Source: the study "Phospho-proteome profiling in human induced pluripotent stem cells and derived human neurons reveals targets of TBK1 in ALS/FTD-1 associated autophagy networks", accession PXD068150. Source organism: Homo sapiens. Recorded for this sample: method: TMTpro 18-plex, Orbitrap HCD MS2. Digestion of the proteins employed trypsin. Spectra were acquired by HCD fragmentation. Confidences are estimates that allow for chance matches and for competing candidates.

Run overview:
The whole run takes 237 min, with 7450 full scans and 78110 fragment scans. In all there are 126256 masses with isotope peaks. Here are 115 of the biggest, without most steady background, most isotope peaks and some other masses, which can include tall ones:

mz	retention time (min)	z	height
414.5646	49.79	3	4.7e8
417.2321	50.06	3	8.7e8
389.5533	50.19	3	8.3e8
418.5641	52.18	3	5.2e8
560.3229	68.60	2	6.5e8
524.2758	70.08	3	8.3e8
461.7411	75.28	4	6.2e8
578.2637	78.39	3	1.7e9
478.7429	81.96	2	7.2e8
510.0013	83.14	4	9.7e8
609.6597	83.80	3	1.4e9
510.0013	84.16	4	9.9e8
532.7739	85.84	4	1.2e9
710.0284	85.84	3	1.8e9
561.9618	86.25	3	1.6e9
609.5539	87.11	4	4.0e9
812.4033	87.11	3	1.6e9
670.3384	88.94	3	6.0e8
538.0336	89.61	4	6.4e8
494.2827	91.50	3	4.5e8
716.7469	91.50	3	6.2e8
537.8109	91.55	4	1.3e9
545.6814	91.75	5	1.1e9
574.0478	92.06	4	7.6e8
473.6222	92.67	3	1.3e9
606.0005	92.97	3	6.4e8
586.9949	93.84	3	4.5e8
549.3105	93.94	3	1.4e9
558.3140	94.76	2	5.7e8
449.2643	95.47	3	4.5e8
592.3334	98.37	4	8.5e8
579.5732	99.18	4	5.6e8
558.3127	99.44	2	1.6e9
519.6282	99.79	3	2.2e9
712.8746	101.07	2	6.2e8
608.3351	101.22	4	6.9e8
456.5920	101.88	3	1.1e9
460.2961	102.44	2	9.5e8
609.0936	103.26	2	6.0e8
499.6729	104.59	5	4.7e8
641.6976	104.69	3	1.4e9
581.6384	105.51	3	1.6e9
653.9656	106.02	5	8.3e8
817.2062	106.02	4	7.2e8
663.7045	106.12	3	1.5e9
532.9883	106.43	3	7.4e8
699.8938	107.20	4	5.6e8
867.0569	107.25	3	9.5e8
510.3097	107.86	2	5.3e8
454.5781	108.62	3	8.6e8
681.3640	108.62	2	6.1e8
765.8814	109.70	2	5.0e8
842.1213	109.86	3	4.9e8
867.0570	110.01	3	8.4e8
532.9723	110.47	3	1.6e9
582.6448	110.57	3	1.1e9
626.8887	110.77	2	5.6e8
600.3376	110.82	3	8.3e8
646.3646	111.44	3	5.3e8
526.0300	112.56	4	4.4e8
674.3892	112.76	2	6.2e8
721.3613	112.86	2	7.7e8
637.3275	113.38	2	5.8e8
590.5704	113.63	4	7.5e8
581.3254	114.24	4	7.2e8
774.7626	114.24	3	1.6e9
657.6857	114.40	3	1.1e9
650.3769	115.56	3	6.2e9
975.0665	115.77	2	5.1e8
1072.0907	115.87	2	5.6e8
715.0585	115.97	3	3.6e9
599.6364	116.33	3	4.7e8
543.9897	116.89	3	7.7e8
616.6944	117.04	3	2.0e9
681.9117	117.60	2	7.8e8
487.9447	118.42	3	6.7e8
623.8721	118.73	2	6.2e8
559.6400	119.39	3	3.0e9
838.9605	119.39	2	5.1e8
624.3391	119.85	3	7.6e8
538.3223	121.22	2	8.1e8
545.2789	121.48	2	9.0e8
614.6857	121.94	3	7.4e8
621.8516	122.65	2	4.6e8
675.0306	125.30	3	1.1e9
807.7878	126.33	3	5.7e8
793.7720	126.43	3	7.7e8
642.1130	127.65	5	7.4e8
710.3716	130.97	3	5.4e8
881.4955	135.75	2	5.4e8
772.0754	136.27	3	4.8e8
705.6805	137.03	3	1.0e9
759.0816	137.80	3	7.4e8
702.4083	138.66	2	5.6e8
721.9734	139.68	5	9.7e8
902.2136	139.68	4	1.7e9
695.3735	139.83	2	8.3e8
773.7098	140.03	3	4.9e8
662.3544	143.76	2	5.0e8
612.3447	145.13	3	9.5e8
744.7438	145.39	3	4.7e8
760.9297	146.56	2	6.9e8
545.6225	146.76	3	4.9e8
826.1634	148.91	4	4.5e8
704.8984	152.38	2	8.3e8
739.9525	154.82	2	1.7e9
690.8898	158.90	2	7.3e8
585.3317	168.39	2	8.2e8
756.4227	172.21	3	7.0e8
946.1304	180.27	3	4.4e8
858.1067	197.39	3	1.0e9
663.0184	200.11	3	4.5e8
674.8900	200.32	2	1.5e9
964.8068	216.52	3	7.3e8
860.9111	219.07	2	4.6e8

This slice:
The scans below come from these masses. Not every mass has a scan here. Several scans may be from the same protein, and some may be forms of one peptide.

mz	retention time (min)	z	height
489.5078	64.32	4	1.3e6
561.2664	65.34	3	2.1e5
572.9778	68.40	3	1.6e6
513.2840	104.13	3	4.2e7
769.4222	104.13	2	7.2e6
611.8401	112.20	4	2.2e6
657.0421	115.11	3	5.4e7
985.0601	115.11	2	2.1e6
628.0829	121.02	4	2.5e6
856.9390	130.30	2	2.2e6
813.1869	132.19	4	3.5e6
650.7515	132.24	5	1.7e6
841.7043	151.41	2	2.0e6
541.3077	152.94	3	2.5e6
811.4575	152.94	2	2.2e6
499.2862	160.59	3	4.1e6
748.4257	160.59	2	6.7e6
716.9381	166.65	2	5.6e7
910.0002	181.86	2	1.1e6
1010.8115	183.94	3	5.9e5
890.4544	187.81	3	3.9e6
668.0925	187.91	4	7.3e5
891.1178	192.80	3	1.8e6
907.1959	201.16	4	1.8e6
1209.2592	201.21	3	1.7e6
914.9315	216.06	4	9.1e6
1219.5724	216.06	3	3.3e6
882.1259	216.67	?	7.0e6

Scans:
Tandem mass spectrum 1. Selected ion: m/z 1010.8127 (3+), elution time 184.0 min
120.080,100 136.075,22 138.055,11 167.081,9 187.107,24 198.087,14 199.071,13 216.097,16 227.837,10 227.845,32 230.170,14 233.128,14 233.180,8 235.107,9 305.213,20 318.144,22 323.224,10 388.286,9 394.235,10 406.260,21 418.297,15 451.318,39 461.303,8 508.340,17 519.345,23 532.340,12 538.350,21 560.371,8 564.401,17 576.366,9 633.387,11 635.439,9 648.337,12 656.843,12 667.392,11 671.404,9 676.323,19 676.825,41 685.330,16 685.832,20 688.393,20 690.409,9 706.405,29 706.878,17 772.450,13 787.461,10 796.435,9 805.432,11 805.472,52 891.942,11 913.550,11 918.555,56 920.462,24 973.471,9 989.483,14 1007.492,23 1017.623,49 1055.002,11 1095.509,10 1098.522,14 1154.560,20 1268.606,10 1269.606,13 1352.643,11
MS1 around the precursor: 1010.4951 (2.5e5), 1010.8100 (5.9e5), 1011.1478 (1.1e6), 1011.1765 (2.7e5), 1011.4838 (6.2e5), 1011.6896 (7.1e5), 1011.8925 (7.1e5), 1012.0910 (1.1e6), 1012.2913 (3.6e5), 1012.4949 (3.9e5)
What each peak is: 136.075 -> Y immonium | 305.213 -> whole tag | 318.144 -> internal-PYG | 418.297 -> b1 | 451.318 -> y1 | 532.340 -> b2 | 538.350 -> y2 | 667.392 -> y3 | 688.393 -> b4-18 | 706.405 -> b4 | 787.461 -> b5-18 | 796.435 -> y4 | 805.472 -> b5 | 918.555 -> b6 | 1017.623 -> b7 | 1095.509 -> y7-98
First choice: (+304.21)-LNSSVLVPYGAESSEDS(+79.97)DEESK(+304.21)
Confidence: 0.65
Other contenders: (+304.21)-LNSSVLVPYGAES(+79.97)SEDSDEESK(+304.21) (0.15); (+304.21)-LNSSVLVPYGAESS(+79.97)EDSDEESK(+304.21) (0.10); (+304.21)-LNSSVLVPY(+79.97)GAESSEDSDEESK(+304.21) (0.05)
These differ only in where the modification sits.

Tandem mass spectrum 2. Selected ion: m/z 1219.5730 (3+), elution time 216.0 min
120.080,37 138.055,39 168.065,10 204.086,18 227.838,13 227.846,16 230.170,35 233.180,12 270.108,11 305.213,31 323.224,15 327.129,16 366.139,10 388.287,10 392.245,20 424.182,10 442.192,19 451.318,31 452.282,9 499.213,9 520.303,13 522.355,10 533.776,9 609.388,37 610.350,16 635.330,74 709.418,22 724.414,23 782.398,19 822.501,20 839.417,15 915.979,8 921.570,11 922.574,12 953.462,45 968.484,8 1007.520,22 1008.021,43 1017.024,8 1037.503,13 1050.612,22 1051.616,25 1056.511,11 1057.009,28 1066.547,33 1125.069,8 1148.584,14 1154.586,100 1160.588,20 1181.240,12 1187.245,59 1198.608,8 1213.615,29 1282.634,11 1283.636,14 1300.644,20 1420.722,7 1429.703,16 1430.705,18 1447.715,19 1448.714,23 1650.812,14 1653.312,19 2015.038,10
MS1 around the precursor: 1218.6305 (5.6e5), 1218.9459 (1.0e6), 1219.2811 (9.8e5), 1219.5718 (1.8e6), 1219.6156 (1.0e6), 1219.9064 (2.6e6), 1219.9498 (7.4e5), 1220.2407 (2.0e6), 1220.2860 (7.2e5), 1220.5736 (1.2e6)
What each peak is: 120.080 -> F immonium | 305.213 -> whole tag | 392.245 -> b1 | 451.318 -> y1 | 520.303 -> b2 | 522.355 -> y2 | 609.388 -> y3 | 635.330 -> b3 | 724.414 -> y4 | 782.398 -> b4 | 839.417 -> b5 | 953.462 -> b6 | 968.484 -> y6 | 1037.503 -> y7-98 | 1056.511 -> y13-98(2+) | 1057.009 -> y13-98(2+) M+1 | 1066.547 -> b7 | 1213.615 -> b8 | 1282.634 -> b9-18 | 1283.636 -> b9-18 M+1 | 1300.644 -> b9 | 1429.703 -> b10-18 | 1430.705 -> b10-18 M+1 | 1447.715 -> b10 | 1448.714 -> b10 M+1
First choice: (+304.21)-SQDFGNLFSFPSYS(+79.97)QK(+304.21)S(+79.97)EDDSAK(+304.21)
Confidence: 0.50
Other contenders: (+304.21)-SQDFGNLFSFPS(+79.97)YSQK(+304.21)S(+79.97)EDDSAK(+304.21) (0.30); (+304.21)-SQDFGNLFSFPSY(+79.97)SQK(+304.21)S(+79.97)EDDSAK(+304.21) (0.10)
These differ only in where the modification sits.

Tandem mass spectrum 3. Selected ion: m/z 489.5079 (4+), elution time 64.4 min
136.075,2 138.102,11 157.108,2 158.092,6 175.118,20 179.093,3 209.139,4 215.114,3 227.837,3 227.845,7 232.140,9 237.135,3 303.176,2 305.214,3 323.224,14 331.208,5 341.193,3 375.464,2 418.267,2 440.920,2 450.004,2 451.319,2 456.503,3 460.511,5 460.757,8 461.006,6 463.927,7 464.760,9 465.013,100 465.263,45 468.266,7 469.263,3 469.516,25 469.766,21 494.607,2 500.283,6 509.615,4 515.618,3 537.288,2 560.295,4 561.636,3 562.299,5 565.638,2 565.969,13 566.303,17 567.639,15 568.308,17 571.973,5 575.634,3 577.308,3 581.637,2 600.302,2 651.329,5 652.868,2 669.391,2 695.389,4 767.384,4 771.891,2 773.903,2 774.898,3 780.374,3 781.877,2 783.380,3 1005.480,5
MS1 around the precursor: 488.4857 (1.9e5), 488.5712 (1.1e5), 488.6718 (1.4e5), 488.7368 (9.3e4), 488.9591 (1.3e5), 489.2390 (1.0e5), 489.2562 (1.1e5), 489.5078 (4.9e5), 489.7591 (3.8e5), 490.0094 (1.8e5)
What each peak is: nothing assigned
First choice: unassigned

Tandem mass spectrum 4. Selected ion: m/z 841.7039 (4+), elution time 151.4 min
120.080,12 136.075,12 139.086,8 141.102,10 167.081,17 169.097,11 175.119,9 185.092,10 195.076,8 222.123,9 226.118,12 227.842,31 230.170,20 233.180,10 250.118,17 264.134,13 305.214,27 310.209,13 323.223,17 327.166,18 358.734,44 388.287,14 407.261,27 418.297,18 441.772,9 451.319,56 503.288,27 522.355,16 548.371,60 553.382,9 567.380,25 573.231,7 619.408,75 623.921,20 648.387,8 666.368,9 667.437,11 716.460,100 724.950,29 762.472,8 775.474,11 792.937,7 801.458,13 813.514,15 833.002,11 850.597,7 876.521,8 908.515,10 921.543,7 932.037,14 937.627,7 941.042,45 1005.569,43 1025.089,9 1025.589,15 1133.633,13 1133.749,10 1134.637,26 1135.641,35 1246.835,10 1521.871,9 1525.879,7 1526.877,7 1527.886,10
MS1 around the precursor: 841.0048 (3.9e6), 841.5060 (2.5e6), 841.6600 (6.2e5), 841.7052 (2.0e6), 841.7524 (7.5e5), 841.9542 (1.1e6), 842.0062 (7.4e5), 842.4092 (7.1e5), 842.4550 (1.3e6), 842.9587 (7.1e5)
What each peak is: 141.102 -> internal-PA-28 | 167.081 -> internal-SP-18 | 169.097 -> internal-PA | 185.092 -> internal-SP | 305.214 -> whole tag | 310.209 -> y3(2+) | 358.734 -> y4(2+) | 407.261 -> y5(2+) | 418.297 -> b1 | 441.772 -> y6-18(2+) | 451.319 -> y1 | 522.355 -> y2 | 567.380 -> b5(2+) | 619.408 -> y3 | 623.921 -> b6(2+) | 667.437 -> b7(2+) | 716.460 -> y4 | 724.950 -> b8(2+) | 813.514 -> y5 | 850.597 -> b2 | 932.037 -> b12-98(2+) | 937.627 -> b3 | 1133.749 -> b5 | 1246.835 -> b6
First choice: (+304.21)-LK(+304.21)SPVLSN(+0.98)T(+79.97)TTEPASTM(+15.99)SPPPAK(+304.21)
Confidence: 0.85

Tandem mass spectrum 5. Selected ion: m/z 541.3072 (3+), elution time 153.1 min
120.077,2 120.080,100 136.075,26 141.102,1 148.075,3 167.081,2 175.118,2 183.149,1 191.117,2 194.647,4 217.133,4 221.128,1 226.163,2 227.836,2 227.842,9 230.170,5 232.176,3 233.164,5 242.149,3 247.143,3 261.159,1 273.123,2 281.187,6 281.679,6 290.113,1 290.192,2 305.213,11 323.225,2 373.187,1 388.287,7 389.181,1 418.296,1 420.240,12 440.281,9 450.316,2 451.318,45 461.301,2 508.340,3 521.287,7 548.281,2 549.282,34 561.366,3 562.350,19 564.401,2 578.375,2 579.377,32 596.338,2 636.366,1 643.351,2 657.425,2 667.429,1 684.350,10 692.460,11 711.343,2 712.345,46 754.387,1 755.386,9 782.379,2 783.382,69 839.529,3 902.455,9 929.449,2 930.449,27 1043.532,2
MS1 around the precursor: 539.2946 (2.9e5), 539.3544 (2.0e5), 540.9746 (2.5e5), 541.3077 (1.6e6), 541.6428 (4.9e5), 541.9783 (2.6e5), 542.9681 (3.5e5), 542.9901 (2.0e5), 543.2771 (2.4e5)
What each peak is: 120.080 -> F immonium | 136.075 -> Y immonium | 226.163 -> y1(2+) | 233.164 -> internal-FL-28 | 242.149 -> internal-LQ | 261.159 -> internal-FL | 281.679 -> y2-17(2+) | 290.192 -> y2(2+) | 305.213 -> whole tag | 420.240 -> b1 | 451.318 -> y1 | 521.287 -> a2 | 549.282 -> b2 | 561.366 -> y2-18 | 562.350 -> y2-17 | 579.377 -> y2 | 684.350 -> a3 | 692.460 -> y3 | 712.345 -> b3 | 755.386 -> a4 | 783.382 -> b4 | 839.529 -> y4 | 902.455 -> a5 | 930.449 -> b5 | 1043.532 -> b6
First choice: (+304.21)-DEYAFLQK(+304.21)
Confidence: 0.99

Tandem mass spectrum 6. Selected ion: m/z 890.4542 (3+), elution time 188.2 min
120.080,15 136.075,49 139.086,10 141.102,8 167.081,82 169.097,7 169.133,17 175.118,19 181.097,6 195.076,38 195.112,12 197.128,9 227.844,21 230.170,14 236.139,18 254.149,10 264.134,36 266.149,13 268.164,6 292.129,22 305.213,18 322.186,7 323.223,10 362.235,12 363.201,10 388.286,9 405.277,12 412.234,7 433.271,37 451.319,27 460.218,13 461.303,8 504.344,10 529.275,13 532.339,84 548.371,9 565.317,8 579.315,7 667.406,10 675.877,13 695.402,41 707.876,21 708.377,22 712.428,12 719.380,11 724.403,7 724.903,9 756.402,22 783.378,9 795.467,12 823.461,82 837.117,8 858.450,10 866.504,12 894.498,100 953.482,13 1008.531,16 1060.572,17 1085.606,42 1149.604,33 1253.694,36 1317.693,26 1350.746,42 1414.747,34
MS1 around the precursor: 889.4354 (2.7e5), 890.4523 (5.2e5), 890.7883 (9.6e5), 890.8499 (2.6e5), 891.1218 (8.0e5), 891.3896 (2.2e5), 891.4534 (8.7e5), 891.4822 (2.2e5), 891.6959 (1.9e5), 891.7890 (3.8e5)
What each peak is: 120.080 -> F immonium | 136.075 -> Y immonium | 141.102 -> internal-AP-28 | 169.097 -> internal-AP | 169.133 -> internal-PV-28 | 175.118 -> y1 | 195.112 -> internal-PP | 197.128 -> internal-PV | 254.149 -> internal-PVG | 264.134 -> internal-YQ-28 | 266.149 -> internal-PPA | 268.164 -> internal-APV | 292.129 -> internal-YQ | 305.213 -> whole tag | 322.186 -> y2 | 362.235 -> b1 | 363.201 -> internal-PPPA | 405.277 -> a2 | 433.271 -> b2 | 460.218 -> internal-YQAP | 504.344 -> a3 | 532.339 -> b3 | 667.406 -> a4 | 675.877 -> y14-64(2+) | 695.402 -> b4 | 707.876 -> y14(2+) | 708.377 -> y14(2+) M+1 | 719.380 -> y7-64 | 724.403 -> y15-64(2+) | 724.903 -> y15-64(2+) M+1 | 756.402 -> y15(2+) | 783.378 -> y7 | 795.467 -> a5 | 823.461 -> b5 | 866.504 -> a6 | 894.498 -> b6 | 953.482 -> y9 | 1060.572 -> b8-98 | 1085.606 -> y11-64 | 1149.604 -> y11 | 1253.694 -> y13-64 | 1317.693 -> y13 | 1350.746 -> y14-64 | 1414.747 -> y14
First choice: (+304.21)-GAVYQAPS(+79.97)PPPAPVGLGSM(+15.99)AVFR
Confidence: 0.99

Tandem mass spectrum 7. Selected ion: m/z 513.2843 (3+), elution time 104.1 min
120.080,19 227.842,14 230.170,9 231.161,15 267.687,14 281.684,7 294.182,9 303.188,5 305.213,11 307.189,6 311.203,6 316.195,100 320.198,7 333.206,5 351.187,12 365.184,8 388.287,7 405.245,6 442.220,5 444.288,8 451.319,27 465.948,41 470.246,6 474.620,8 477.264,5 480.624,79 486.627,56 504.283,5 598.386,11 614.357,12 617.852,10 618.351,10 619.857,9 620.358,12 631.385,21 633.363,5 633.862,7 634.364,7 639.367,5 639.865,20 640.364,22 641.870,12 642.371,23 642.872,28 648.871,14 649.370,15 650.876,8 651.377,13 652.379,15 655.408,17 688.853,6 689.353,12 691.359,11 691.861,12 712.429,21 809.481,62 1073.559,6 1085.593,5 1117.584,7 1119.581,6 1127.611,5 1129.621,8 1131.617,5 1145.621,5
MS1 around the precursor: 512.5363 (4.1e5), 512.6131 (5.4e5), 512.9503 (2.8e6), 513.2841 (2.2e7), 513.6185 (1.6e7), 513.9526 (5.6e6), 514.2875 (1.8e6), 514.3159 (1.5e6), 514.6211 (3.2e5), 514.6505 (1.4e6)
What each peak is: 120.080 -> F immonium | 231.161 -> b1(2+) | 281.684 -> b2(2+) | 305.213 -> whole tag | 316.195 -> b3-98(2+) | 365.184 -> b3(2+) | 405.245 -> y5(2+) | 442.220 -> b5(2+) | 451.319 -> y1 | 480.624 -> prec-98(3+) | 598.386 -> y2 | 631.385 -> b3-98 | 655.408 -> y3 | 712.429 -> y4 | 809.481 -> y5
First choice: (+304.21)-RTS(+79.97)PGGFK(+304.21)
Confidence: 0.98

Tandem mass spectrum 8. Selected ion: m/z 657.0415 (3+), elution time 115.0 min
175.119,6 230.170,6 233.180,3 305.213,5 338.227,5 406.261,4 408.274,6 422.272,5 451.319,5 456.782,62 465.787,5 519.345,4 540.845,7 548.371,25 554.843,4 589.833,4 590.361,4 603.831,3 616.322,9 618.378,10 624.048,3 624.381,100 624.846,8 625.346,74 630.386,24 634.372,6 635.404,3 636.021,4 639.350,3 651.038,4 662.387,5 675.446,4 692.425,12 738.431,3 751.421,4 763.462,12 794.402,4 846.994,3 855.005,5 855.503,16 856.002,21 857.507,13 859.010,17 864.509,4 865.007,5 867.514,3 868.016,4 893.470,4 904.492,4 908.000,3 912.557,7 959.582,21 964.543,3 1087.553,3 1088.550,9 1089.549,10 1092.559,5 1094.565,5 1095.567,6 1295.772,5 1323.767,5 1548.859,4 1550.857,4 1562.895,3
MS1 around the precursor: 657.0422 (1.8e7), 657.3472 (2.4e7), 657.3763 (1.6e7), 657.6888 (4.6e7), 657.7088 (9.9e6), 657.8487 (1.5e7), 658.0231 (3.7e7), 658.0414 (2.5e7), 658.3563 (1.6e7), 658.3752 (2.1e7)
What each peak is: 305.213 -> whole tag | 338.227 -> b3(2+) | 406.261 -> b1 | 422.272 -> b5(2+) | 451.319 -> y1 | 456.782 -> b6-98(2+) | 519.345 -> b2 | 548.371 -> y2 | 554.843 -> b8-98(2+) | 590.361 -> b9-98(2+) | 603.831 -> b8(2+) | 618.378 -> y3-17 | 624.381 -> prec-98(3+) | 635.404 -> y3 | 639.350 -> b9(2+) | 651.038 -> prec-18(3+) | 662.387 -> b11-98(2+) | 675.446 -> b3 | 692.425 -> y4 | 763.462 -> y5 | 912.557 -> b6-98 | 959.582 -> y7 | 1323.767 -> b11-98
First choice: (+304.21)-TIRPAS(+79.97)PVAGSPK(+304.21)
Confidence: 0.99

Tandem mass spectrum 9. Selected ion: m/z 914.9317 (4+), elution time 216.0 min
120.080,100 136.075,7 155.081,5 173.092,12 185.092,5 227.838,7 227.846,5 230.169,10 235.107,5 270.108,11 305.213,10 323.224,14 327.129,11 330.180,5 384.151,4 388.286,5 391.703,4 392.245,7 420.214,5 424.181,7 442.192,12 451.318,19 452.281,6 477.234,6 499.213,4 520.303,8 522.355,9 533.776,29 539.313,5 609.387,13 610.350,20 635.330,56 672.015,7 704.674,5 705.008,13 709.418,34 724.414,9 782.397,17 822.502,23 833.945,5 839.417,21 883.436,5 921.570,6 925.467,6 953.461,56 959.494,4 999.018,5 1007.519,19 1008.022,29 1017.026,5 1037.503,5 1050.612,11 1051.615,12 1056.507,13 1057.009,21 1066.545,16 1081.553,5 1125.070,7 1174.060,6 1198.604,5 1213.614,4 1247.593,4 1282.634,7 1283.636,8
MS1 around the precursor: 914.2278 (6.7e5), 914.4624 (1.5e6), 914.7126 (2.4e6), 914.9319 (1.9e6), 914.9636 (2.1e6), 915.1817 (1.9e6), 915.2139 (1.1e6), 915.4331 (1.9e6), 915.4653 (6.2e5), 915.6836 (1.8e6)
What each peak is: 120.080 -> F immonium | 136.075 -> Y immonium | 185.092 -> internal-PS | 235.107 -> internal-FS | 305.213 -> whole tag | 392.245 -> b1 | 451.318 -> y1 | 520.303 -> b2 | 522.355 -> y2 | 609.387 -> y3 | 635.330 -> b3 | 724.414 -> y4 | 782.397 -> b4 | 839.417 -> b5 | 925.467 -> a6 | 953.461 -> b6 | 1037.503 -> y7-98 | 1056.507 -> y13-98(2+) | 1057.009 -> y13-98(2+) M+1 | 1066.545 -> b7 | 1213.614 -> b8 | 1282.634 -> b9-18 | 1283.636 -> b9-18 M+1
First choice: (+304.21)-SQDFGNLFSFPSYS(+79.97)QK(+304.21)S(+79.97)EDDSAK(+304.21)
Confidence: 0.40
Other contenders: (+304.21)-SQDFGNLFSFPS(+79.97)YSQK(+304.21)S(+79.97)EDDSAK(+304.21) (0.30); (+304.21)-SQDFGNLFSFPSY(+79.97)SQK(+304.21)S(+79.97)EDDSAK(+304.21) (0.10); (+304.21)-SQDFGNLFSFPS(+79.97)YS(+79.97)QK(+304.21)SEDDSAK(+304.21) (0.05)
These differ only in where the modification sits.

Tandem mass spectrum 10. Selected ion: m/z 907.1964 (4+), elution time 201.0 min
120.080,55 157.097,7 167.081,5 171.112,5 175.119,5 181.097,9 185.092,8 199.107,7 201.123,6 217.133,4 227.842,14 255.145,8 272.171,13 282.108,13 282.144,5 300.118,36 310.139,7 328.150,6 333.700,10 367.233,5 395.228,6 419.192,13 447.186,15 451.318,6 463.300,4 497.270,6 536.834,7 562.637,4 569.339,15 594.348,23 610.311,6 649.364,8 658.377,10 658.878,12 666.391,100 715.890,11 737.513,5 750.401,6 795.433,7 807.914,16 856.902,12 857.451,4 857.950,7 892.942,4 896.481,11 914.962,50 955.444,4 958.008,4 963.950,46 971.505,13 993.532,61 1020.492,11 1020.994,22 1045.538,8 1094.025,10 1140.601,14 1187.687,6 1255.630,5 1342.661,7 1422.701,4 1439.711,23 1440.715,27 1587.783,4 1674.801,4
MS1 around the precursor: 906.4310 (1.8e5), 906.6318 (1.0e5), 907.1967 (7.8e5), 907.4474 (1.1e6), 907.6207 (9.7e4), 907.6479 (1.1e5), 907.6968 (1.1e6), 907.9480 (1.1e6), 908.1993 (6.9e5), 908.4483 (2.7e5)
What each peak is: 120.080 -> F immonium | 157.097 -> internal-PS-28 | 167.081 -> internal-PS-18 | 171.112 -> internal-PT-28 | 175.119 -> y1 | 181.097 -> internal-PT-18 | 185.092 -> internal-PS | 199.107 -> internal-PT | 201.123 -> internal-SL | 255.145 -> y2-17 | 272.171 -> y2 | 282.108 -> internal-PSD-18 | 282.144 -> internal-PPS | 300.118 -> internal-PSD | 310.139 -> internal-PTE-18 | 328.150 -> internal-PTE | 333.700 -> y6(2+) | 395.228 -> internal-PPSL | 447.186 -> internal-FPSD | 463.300 -> b3(2+) | 497.270 -> y9(2+) | 536.834 -> b4(2+) | 569.339 -> y5 | 594.348 -> b5(2+) | 649.364 -> y6-17 | 658.377 -> b6(2+) | 658.878 -> b6(2+) M+1 | 666.391 -> y6 | 715.890 -> b7(2+) | 737.513 -> b1 | 750.401 -> b8-98(2+) | 795.433 -> y7 | 807.914 -> b9-98(2+) | 856.902 -> b9(2+) | 857.451 -> b10-98(2+) | 857.950 -> b10-98(2+) M+1 | 896.481 -> y8 | 914.962 -> b11-98(2+) | 955.444 -> b11-17(2+) | 963.950 -> b11(2+) | 971.505 -> b12-98(2+) | 993.532 -> y9 | 1020.492 -> b12(2+) | 1020.994 -> b12(2+) M+1 | 1094.025 -> b13(2+) | 1140.601 -> y10 | 1187.687 -> b5 | 1255.630 -> y11 | 1342.661 -> y12 | 1439.711 -> y13 | 1440.715 -> y13 M+1
First choice: (+304.21)-K(+304.21)TSFDQDS(+79.97)DVDIFPSDFPTEPPSLPR
Confidence: 0.99

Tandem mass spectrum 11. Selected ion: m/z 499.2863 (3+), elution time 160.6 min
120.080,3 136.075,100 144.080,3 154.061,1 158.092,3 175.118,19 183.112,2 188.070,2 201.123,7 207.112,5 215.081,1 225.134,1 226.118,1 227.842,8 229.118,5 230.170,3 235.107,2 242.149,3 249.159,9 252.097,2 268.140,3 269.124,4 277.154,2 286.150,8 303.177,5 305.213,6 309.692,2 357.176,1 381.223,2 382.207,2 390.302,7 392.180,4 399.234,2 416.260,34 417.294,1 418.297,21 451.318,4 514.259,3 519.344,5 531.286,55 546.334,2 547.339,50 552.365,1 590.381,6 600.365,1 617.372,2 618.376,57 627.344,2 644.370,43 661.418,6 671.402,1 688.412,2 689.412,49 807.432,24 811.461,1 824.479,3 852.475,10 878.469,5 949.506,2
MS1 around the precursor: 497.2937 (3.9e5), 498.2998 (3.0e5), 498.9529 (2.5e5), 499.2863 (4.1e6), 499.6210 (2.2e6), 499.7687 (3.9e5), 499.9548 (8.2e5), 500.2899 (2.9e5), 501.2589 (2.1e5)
What each peak is: 136.075 -> Y immonium | 158.092 -> y1-17 | 175.118 -> y1 | 201.123 -> internal-LD-28 | 207.112 -> internal-AY-28 | 229.118 -> internal-LD | 235.107 -> internal-AY | 242.149 -> internal-LQ | 249.159 -> internal-YL-28 | 277.154 -> internal-YL | 286.150 -> y2-17 | 303.177 -> y2 | 305.213 -> whole tag | 357.176 -> internal-DLQ | 390.302 -> a1 | 392.180 -> internal-YLD | 399.234 -> y3-17 | 416.260 -> y3 | 418.297 -> b1 | 514.259 -> y4-17 | 519.344 -> a2 | 531.286 -> y4 | 547.339 -> b2 | 590.381 -> a3 | 600.365 -> b3-18 | 618.376 -> b3 | 627.344 -> y5-17 | 644.370 -> y5 | 661.418 -> a4 | 671.402 -> b4-18 | 689.412 -> b4 | 807.432 -> y6 | 824.479 -> a5 | 852.475 -> b5 | 878.469 -> y7 | 949.506 -> y8
First choice: (+304.21)-LEAAYLDLQR
Confidence: 0.99

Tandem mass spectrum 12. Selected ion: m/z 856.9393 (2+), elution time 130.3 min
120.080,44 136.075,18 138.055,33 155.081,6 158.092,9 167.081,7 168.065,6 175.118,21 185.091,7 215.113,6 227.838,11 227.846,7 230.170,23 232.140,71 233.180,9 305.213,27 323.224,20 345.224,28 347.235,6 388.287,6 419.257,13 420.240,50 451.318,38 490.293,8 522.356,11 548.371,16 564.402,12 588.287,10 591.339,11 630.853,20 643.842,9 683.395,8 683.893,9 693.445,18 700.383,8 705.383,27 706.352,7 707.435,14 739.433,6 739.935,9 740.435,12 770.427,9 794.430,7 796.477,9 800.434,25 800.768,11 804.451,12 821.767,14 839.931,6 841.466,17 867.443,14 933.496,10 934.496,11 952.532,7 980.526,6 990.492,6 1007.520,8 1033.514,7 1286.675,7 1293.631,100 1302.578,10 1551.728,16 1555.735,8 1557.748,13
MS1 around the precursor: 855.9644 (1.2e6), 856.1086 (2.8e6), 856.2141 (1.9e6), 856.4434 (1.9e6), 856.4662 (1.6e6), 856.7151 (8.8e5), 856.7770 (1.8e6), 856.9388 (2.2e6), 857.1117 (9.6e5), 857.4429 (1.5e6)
What each peak is: 136.075 -> Y immonium | 158.092 -> y1-17 | 175.118 -> y1 | 215.113 -> y2-17 | 232.140 -> y2 | 305.213 -> whole tag | 345.224 -> y3 | 420.240 -> b1 | 588.287 -> internal-PYGNR | 706.352 -> y6 | 990.492 -> b6-17 | 1007.520 -> b6 | 1033.514 -> y9 | 1293.631 -> y11
First choice: (+304.21)-DPYGNRPLC(+47.98)IGR
Confidence: 0.85

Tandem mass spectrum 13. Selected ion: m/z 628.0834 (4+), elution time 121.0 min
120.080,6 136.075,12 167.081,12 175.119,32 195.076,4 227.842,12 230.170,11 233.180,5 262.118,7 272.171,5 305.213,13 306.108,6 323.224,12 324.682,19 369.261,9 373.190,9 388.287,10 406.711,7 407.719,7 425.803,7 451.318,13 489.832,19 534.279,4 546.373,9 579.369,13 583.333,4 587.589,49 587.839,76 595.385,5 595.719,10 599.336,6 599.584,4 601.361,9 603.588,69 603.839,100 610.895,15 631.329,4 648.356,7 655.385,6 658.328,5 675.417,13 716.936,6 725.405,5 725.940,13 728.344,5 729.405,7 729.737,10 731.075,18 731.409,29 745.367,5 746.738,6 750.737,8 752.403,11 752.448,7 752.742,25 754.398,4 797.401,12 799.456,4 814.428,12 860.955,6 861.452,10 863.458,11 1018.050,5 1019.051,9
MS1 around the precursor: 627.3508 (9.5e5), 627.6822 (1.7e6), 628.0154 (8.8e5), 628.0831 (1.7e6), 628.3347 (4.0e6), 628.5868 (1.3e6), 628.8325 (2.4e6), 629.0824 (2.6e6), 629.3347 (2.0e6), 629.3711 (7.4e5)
What each peak is: 136.075 -> Y immonium | 175.119 -> y1 | 305.213 -> whole tag | 324.682 -> y5(2+) | 369.261 -> b1(2+) | 407.719 -> y7-98(2+) | 425.803 -> b2(2+) | 489.832 -> b3(2+) | 534.279 -> y4-17 | 546.373 -> b4(2+) | 603.588 -> prec-98(4+) | 603.839 -> prec-98(4+) M+1 | 610.895 -> b5(2+) | 631.329 -> y5-17 | 648.356 -> y5 | 675.417 -> b6(2+) | 716.936 -> b7-18(2+) | 725.940 -> b7(2+) | 799.456 -> b8(2+) | 814.428 -> y7-98
First choice: (+304.21)-K(+304.21)LQLEETM(+15.99)PS(+79.97)PYGRR
Confidence: 0.99

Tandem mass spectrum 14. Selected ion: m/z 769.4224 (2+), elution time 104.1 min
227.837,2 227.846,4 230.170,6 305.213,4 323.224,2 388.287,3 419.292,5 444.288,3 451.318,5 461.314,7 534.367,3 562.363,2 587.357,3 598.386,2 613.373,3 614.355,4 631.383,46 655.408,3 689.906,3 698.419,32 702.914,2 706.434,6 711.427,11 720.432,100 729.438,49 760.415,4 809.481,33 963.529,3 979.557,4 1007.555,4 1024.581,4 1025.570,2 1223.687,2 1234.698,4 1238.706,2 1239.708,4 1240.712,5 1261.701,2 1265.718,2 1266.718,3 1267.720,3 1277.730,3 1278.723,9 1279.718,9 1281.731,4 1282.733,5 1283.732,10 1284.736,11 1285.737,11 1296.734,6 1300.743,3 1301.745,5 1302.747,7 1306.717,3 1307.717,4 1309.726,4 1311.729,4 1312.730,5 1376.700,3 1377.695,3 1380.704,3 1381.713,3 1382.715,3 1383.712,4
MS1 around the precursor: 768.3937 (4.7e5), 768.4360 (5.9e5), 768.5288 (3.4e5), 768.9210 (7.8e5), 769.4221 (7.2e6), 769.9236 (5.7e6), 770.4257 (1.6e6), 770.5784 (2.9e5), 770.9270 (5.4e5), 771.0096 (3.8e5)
The same neutral mass as scan 7, in a different charge state and at about the same time. Recurring here: that scan's y1, y2, y3 and y5.
What each peak is: 305.213 -> whole tag | 451.318 -> y1 | 461.314 -> b1 | 534.367 -> a2 | 562.363 -> b2 | 598.386 -> y2 | 631.383 -> b3-98 | 655.408 -> y3 | 720.432 -> prec-98(2+) | 760.415 -> prec-18(2+) | 809.481 -> y5 | 979.557 -> y7-98
First choice: (+304.21)-RTS(+79.97)PGGFK(+304.21)
Confidence: 0.98

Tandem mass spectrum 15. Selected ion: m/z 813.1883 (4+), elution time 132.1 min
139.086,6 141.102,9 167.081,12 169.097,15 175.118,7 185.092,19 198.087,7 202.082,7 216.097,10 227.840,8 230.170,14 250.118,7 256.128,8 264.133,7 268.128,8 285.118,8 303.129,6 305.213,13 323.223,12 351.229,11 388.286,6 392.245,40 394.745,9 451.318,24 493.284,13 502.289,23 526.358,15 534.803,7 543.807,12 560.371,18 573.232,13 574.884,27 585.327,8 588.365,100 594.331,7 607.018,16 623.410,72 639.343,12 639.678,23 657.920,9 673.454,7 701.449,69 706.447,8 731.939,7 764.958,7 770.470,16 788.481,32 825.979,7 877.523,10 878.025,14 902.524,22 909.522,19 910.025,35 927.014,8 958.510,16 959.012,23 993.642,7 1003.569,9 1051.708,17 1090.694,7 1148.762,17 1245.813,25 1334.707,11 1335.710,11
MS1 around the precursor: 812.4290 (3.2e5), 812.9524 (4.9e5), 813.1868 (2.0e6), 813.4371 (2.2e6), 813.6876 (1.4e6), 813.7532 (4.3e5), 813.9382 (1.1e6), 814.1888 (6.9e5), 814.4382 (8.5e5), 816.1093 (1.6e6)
What each peak is: 141.102 -> internal-PA-28 | 169.097 -> internal-PA | 198.087 -> internal-NT-18 | 202.082 -> internal-SN | 216.097 -> internal-NT | 256.128 -> internal-PAS | 285.118 -> internal-SNT-18 | 303.129 -> internal-SNT | 305.213 -> whole tag | 392.245 -> b1 | 451.318 -> y1 | 526.358 -> y4(2+) | 560.371 -> a3 | 574.884 -> y5(2+) | 588.365 -> b3 | 623.410 -> y6(2+) | 639.343 -> y12(3+) | 639.678 -> y12(3+) M+1 | 657.920 -> y7-98(2+) | 673.454 -> a4 | 701.449 -> b4 | 770.470 -> b5-18 | 788.481 -> b5 | 902.524 -> b6 | 909.522 -> y12-98(2+) | 910.025 -> y12-98(2+) M+1 | 958.510 -> y12(2+) | 959.012 -> y12(2+) M+1 | 1003.569 -> b7 | 1051.708 -> y4 | 1148.762 -> y5 | 1245.813 -> y6 | 1334.707 -> b10 | 1335.710 -> b10 M+1
First choice: (+304.21)-SPVLSNTTTEPASTM(+15.99)S(+79.97)PPPAK(+304.21)K(+304.21)
Confidence: 0.95

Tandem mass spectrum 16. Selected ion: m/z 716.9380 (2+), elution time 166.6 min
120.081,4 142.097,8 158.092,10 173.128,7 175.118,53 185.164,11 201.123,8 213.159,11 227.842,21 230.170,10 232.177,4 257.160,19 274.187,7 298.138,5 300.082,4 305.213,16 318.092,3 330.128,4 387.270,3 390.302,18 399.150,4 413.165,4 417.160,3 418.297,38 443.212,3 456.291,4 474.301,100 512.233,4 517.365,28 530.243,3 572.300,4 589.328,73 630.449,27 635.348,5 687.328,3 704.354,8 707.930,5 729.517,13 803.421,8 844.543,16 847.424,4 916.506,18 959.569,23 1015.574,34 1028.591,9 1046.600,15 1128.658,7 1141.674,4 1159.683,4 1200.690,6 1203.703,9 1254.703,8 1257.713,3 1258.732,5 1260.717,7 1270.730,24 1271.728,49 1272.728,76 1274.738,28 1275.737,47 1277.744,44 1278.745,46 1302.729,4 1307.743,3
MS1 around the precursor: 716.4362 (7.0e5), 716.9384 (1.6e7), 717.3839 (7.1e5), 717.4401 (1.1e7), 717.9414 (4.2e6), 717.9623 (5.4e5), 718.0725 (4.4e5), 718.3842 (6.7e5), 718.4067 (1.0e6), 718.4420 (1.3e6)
What each peak is: 158.092 -> y1-17 | 173.128 -> internal-SI-28 | 175.118 -> y1 | 185.164 -> internal-VL-28 | 201.123 -> internal-SI | 213.159 -> internal-VL | 257.160 -> y2-17 | 274.187 -> y2 | 300.082 -> internal-DDS-18 | 305.213 -> whole tag | 318.092 -> internal-DDS | 330.128 -> internal-VDD | 387.270 -> y3 | 390.302 -> a1 | 417.160 -> internal-VDDS | 418.297 -> b1 | 443.212 -> internal-LVDD | 456.291 -> y4-18 | 474.301 -> y4 | 517.365 -> b2 | 572.300 -> y5-17 | 589.328 -> y5 | 630.449 -> b3 | 687.328 -> y6-17 | 704.354 -> y6 | 707.930 -> prec-18(2+) | 729.517 -> b4 | 803.421 -> y7 | 844.543 -> b5 | 916.506 -> y8 | 959.569 -> b6 | 1015.574 -> y9 | 1028.591 -> b7-18 | 1046.600 -> b7 | 1141.674 -> b8-18 | 1159.683 -> b8
First choice: (+304.21)-IVLVDDSIVR
Confidence: 0.99

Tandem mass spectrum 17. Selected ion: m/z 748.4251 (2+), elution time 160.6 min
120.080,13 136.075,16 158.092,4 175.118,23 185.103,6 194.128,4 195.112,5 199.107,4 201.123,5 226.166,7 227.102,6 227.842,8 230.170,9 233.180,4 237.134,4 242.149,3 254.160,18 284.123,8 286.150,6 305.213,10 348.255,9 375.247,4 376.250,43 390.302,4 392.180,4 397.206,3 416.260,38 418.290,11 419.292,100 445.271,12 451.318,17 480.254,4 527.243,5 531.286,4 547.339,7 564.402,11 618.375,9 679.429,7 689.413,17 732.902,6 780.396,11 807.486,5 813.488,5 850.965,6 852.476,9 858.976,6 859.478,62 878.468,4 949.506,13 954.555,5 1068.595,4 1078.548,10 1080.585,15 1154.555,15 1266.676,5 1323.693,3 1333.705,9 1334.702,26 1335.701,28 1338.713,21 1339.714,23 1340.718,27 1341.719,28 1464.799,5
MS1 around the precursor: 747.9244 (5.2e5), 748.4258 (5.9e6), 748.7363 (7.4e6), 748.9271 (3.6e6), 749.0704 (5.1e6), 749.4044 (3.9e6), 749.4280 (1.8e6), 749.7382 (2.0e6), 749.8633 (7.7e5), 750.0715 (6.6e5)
Same neutral mass as scan 11, at another charge and at about the same time. Shared peaks include scan 11's b3, b4, b5, y1, y3, y4, y7 and y8.
What each peak is: 136.075 -> Y immonium | 158.092 -> y1-17 | 175.118 -> y1 | 286.150 -> y2-17 | 305.213 -> whole tag | 390.302 -> a1 | 392.180 -> internal-YLD | 416.260 -> y3 | 531.286 -> y4 | 547.339 -> b2 | 618.375 -> b3 | 689.413 -> b4 | 852.476 -> b5 | 878.468 -> y7 | 949.506 -> y8 | 1078.548 -> y9 | 1080.585 -> b7
First choice: (+304.21)-LEAAYLDLQR
Confidence: 0.99

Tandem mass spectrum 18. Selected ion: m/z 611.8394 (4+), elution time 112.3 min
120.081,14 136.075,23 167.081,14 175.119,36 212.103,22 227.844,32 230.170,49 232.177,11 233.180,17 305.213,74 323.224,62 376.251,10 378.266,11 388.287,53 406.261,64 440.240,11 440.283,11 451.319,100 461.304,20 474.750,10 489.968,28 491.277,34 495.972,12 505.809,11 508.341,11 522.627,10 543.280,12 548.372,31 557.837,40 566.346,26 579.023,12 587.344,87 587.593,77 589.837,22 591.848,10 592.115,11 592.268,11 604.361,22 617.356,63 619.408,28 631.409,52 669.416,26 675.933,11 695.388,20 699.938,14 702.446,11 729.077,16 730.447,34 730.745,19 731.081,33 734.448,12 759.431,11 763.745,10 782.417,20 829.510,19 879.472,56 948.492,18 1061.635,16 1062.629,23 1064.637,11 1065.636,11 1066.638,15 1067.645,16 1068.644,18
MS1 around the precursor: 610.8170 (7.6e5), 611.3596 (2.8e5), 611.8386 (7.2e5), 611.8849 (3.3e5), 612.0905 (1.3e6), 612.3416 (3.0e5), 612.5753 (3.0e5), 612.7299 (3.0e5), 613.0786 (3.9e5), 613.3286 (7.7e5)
What each peak is: 305.213 -> whole tag | 378.266 -> a1 | 406.261 -> b1 | 440.240 -> y5(2+) | 451.319 -> y1 | 474.750 -> y6-98(2+) | 522.627 -> b8(3+) | 543.280 -> y7-98(2+) | 566.346 -> y2 | 587.344 -> prec-98(4+) | 587.593 -> prec-98(4+) M+1 | 592.268 -> y7(2+) | 617.356 -> b3 | 631.409 -> b6(2+) | 695.388 -> y3 | 699.938 -> b7(2+) | 702.446 -> a4 | 730.447 -> b4 | 734.448 -> b8-98(2+) | 759.431 -> y8-98(2+) | 782.417 -> y4 | 829.510 -> b5 | 879.472 -> y5 | 948.492 -> y6-98
First choice: (+304.21)-TPNLVK(+304.21)HS(+79.97)PSEDK(+304.21)
Confidence: 0.99

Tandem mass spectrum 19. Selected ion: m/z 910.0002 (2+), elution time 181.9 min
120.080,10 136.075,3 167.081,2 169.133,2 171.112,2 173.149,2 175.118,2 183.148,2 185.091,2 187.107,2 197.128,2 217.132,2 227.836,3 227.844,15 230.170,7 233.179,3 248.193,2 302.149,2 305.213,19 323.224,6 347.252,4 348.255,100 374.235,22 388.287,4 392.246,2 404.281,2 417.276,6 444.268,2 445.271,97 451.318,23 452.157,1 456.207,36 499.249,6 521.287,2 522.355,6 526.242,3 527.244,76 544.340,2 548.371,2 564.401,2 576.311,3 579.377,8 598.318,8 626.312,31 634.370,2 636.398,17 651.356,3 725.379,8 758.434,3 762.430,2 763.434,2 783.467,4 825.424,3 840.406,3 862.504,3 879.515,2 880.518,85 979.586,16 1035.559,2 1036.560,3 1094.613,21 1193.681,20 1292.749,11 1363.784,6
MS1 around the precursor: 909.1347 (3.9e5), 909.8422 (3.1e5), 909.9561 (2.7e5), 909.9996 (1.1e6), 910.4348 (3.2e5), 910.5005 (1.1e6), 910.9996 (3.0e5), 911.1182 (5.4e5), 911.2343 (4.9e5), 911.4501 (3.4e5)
What each peak is: 120.080 -> F immonium | 169.133 -> internal-VP-28 | 171.112 -> internal-AV | 197.128 -> internal-VP | 302.149 -> internal-PFG | 305.213 -> whole tag | 451.318 -> y1 | 456.207 -> b1 | 499.249 -> a2 | 522.355 -> y2 | 527.244 -> b2 | 579.377 -> y3 | 598.318 -> a3 | 626.312 -> b3 | 636.398 -> y4 | 725.379 -> b4 | 783.467 -> y5 | 840.406 -> b5 | 880.518 -> y6 | 979.586 -> y7 | 1094.613 -> y8 | 1193.681 -> y9 | 1292.749 -> y10 | 1363.784 -> y11
First choice: (+304.21)-C(+47.98)AVVDVPFGGAK(+304.21)
Confidence: 0.90

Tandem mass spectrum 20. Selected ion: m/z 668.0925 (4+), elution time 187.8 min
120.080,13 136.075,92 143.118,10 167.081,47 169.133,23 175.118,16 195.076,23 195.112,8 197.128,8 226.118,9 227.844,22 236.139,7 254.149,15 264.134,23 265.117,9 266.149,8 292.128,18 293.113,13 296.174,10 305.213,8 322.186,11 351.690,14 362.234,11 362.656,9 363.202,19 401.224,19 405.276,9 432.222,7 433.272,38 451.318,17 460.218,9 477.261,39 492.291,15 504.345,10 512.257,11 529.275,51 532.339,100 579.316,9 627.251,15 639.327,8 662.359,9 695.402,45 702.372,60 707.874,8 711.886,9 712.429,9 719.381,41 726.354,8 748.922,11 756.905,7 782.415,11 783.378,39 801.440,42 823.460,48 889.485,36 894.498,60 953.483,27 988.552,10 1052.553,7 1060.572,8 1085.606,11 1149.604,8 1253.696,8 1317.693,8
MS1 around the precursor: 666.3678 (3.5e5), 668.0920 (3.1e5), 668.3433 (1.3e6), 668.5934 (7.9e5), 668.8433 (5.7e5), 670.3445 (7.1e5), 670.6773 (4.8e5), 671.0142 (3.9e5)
Same neutral mass as scan 6, in a different charge state and at about the same time. Recurring here: that scan's b6, y1, y2, y7, y9, y11, y13 and y14(2+).
What each peak is: 120.080 -> F immonium | 136.075 -> Y immonium | 169.133 -> internal-PV-28 | 175.118 -> y1 | 195.112 -> internal-PP | 197.128 -> internal-PV | 254.149 -> internal-PVG | 264.134 -> internal-YQ-28 | 266.149 -> internal-PPA | 292.128 -> internal-YQ | 305.213 -> whole tag | 322.186 -> y2 | 362.234 -> b1 | 363.202 -> internal-PPPA | 405.276 -> a2 | 433.272 -> b2 | 460.218 -> internal-YQAP | 492.291 -> y4 | 504.345 -> a3 | 532.339 -> b3 | 627.251 -> internal-PS(+79.97)PPPA | 639.327 -> y5 | 662.359 -> y6-64 | 695.402 -> b4 | 707.874 -> y14(2+) | 719.381 -> y7-64 | 726.354 -> y6 | 783.378 -> y7 | 823.460 -> b5 | 889.485 -> y9-64 | 894.498 -> b6 | 953.483 -> y9 | 988.552 -> y10-64 | 1052.553 -> y10 | 1060.572 -> b8-98 | 1085.606 -> y11-64 | 1149.604 -> y11 | 1253.696 -> y13-64 | 1317.693 -> y13
First choice: (+304.21)-GAVYQAPS(+79.97)PPPAPVGLGSM(+15.99)AVFR
Confidence: 0.99

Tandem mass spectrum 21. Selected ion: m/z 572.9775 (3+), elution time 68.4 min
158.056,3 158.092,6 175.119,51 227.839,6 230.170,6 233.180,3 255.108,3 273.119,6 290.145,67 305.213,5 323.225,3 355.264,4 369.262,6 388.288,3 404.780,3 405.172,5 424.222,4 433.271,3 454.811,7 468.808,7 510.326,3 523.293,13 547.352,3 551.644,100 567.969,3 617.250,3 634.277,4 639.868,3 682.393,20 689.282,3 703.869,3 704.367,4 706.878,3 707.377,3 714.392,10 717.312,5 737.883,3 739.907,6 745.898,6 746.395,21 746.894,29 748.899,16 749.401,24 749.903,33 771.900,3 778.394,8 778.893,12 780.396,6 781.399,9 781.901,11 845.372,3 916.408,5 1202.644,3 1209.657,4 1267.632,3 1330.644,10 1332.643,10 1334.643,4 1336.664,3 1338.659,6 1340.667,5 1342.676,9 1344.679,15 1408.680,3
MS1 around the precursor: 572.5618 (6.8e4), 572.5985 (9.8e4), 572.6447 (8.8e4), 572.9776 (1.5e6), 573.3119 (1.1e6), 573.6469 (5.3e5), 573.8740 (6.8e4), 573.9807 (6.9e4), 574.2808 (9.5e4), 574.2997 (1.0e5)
What each peak is: 158.092 -> y1-17 | 175.119 -> y1 | 273.119 -> y2-17 | 290.145 -> y2 | 305.213 -> whole tag | 369.262 -> b1(2+) | 404.780 -> b2(2+) | 405.172 -> y3 | 468.808 -> b3(2+) | 551.644 -> prec-64(3+) | 617.250 -> y5-17 | 634.277 -> y5 | 714.392 -> b7(2+) | 717.312 -> y6-64 | 771.900 -> b8(2+) | 845.372 -> y7-64 | 916.408 -> y8-64
First choice: (+304.21)-K(+304.21)AQM(+15.99)QTDDR
Confidence: 0.99

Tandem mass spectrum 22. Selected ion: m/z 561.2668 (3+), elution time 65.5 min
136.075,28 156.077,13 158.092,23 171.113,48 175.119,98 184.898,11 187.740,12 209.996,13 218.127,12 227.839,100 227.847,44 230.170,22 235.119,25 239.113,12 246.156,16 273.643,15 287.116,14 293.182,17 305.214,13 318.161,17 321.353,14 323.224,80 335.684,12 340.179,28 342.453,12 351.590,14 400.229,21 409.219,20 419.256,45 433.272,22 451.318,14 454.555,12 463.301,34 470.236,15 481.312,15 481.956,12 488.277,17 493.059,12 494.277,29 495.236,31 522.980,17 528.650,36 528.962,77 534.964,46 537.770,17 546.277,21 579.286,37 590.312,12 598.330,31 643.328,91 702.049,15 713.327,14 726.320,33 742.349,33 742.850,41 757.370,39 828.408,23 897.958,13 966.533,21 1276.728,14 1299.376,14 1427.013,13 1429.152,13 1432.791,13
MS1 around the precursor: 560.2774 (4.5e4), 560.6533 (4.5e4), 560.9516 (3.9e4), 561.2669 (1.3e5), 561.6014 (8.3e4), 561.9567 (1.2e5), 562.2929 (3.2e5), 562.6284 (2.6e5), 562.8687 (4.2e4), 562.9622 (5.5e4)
What each peak is: 136.075 -> Y immonium | 158.092 -> y1-17 | 175.119 -> y1 | 246.156 -> y2 | 273.643 -> y4(2+) | 305.214 -> whole tag | 409.219 -> y3 | 419.256 -> b1 | 546.277 -> y4 | 579.286 -> b2 | 643.328 -> y5 | 726.320 -> b3 | 757.370 -> y6 | 828.408 -> y7
First choice: (+304.21)-NC(+57.02)M(+15.99)QANPHYAR
Confidence: 0.99

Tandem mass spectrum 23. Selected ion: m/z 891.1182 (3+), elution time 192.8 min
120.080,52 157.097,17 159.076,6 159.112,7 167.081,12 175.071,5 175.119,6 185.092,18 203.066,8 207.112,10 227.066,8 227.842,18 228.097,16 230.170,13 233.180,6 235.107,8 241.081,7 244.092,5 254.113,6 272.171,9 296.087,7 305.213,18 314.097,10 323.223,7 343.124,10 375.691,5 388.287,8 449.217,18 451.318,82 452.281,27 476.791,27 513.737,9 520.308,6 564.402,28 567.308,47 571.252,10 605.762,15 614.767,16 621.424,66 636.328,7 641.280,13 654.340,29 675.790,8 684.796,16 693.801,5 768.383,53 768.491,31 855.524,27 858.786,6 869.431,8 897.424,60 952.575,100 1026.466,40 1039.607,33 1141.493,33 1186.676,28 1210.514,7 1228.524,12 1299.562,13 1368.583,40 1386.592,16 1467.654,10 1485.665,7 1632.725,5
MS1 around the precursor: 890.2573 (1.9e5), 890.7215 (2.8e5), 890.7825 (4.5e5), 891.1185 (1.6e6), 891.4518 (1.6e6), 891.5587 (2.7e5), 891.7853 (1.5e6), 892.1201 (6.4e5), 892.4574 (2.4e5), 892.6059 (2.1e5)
What each peak is: 120.080 -> F immonium | 157.097 -> internal-SP-28 | 159.076 -> internal-SA | 167.081 -> internal-SP-18 | 175.071 -> internal-DS-28 | 185.092 -> internal-SP | 203.066 -> internal-DS | 207.112 -> internal-FS-28 | 235.107 -> internal-FS | 244.092 -> internal-NE | 305.213 -> whole tag | 451.318 -> y1 | 452.281 -> b1 | 476.791 -> y6(2+) | 520.308 -> y7(2+) | 564.402 -> y2 | 567.308 -> b2 | 621.424 -> y3 | 636.328 -> b3-18 | 654.340 -> b3 | 768.383 -> b4 | 768.491 -> y4 | 855.524 -> y5 | 869.431 -> a5 | 897.424 -> b5 | 952.575 -> y6 | 1026.466 -> b6 | 1039.607 -> y7 | 1141.493 -> b7 | 1186.676 -> y8 | 1210.514 -> b8-18 | 1228.524 -> b8 | 1299.562 -> b9 | 1368.583 -> b10-18 | 1386.592 -> b10 | 1467.654 -> b11-18 | 1485.665 -> b11 | 1632.725 -> b12
First choice: (+304.21)-FDSNEEDSASVFSPSFGLK(+304.21)
Confidence: 0.99

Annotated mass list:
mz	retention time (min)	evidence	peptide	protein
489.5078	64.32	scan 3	not assigned	-
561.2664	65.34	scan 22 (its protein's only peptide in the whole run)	(+304.21)-NC(+57.02)M(+15.99)QANPHYAR	CRISPLD1 (rests on one peptide)
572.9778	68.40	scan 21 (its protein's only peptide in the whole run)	(+304.21)-K(+304.21)AQM(+15.99)QTDDR	UBE4B (rests on one peptide)
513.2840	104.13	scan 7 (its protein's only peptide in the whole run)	(+304.21)-RTS(+79.97)PGGFK(+304.21)	PPP4R3B (rests on one peptide)
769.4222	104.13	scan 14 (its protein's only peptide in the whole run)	(+304.21)-RTS(+79.97)PGGFK(+304.21)	PPP4R3B (rests on one peptide)
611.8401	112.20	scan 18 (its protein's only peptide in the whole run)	(+304.21)-TPNLVK(+304.21)HS(+79.97)PSEDK(+304.21)	EAF2 (rests on one peptide)
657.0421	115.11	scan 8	(+304.21)-TIRPAS(+79.97)PVAGSPK(+304.21)	COASY (or a close relative)
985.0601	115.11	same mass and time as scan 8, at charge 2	(+304.21)-TIRPAS(+79.97)PVAGSPK(+304.21)	COASY (or a close relative)
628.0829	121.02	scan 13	(+304.21)-K(+304.21)LQLEETM(+15.99)PS(+79.97)PYGRR	TOP2B
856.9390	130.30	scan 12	(+304.21)-DPYGNRPLC(+47.98)IGR	PPAT
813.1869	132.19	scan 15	(+304.21)-SPVLSNTTTEPASTM(+15.99)S(+79.97)PPPAK(+304.21)K(+304.21)	USP36
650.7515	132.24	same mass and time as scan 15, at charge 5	(+304.21)-SPVLSNTTTEPASTM(+15.99)S(+79.97)PPPAK(+304.21)K(+304.21)	USP36
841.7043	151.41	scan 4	(+304.21)-LK(+304.21)SPVLSN(+0.98)T(+79.97)TTEPASTM(+15.99)SPPPAK(+304.21)	USP36
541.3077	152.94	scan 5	(+304.21)-DEYAFLQK(+304.21)	DNM1L
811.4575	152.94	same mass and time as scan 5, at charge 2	(+304.21)-DEYAFLQK(+304.21)	DNM1L
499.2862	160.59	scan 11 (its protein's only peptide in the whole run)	(+304.21)-LEAAYLDLQR	TBCA (rests on one peptide)
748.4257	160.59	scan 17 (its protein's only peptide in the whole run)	(+304.21)-LEAAYLDLQR	TBCA (rests on one peptide)
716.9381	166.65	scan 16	(+304.21)-IVLVDDSIVR	PPAT
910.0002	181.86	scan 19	(+304.21)-C(+47.98)AVVDVPFGGAK(+304.21)	GLUD1 (or a close relative)
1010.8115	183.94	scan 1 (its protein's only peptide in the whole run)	(+304.21)-LNSSVLVPYGAESSEDS(+79.97)DEESK(+304.21) (site uncertain)	USP42 (rests on one peptide)
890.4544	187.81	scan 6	(+304.21)-GAVYQAPS(+79.97)PPPAPVGLGSM(+15.99)AVFR	COASY
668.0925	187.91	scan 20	(+304.21)-GAVYQAPS(+79.97)PPPAPVGLGSM(+15.99)AVFR	COASY
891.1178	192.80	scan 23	(+304.21)-FDSNEEDSASVFSPSFGLK(+304.21)	TOP2B
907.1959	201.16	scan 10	(+304.21)-K(+304.21)TSFDQDS(+79.97)DVDIFPSDFPTEPPSLPR	TOP2B
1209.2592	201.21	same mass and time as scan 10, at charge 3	(+304.21)-K(+304.21)TSFDQDS(+79.97)DVDIFPSDFPTEPPSLPR	TOP2B
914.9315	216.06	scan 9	(+304.21)-SQDFGNLFSFPSYS(+79.97)QK(+304.21)S(+79.97)EDDSAK(+304.21) (site uncertain)	TOP2B
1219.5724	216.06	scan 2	(+304.21)-SQDFGNLFSFPSYS(+79.97)QK(+304.21)S(+79.97)EDDSAK(+304.21) (site uncertain)	TOP2B
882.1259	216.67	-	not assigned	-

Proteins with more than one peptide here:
- Scans 2, 9, 10, 13 and 23: 4 peptides of DNA topoisomerase 2-beta (TOP2B, Q02880). These scans cover residues 1227-1241, 1441-1482 and 1574-1599 of its 1626 residues.
- Scans 4 and 15: 2 peptides of Ubiquitin carboxyl-terminal hydrolase 36 (USP36, Q9P275). These scans cover residues 665-688 of its 1123 residues.
- Scans 6, 8 and 20: 2 peptides of Isoform 2 of Bifunctional coenzyme A synthase (COASY, Q13057-2). These scans cover residues 12-34 and 202-214 of its 593 residues. 1 of the peptides could also come from a close relative.
- Scans 12 and 16: 2 peptides of Amidophosphoribosyltransferase (PPAT, Q06203). These scans cover residues 199-210 and 385-394 of its 517 residues.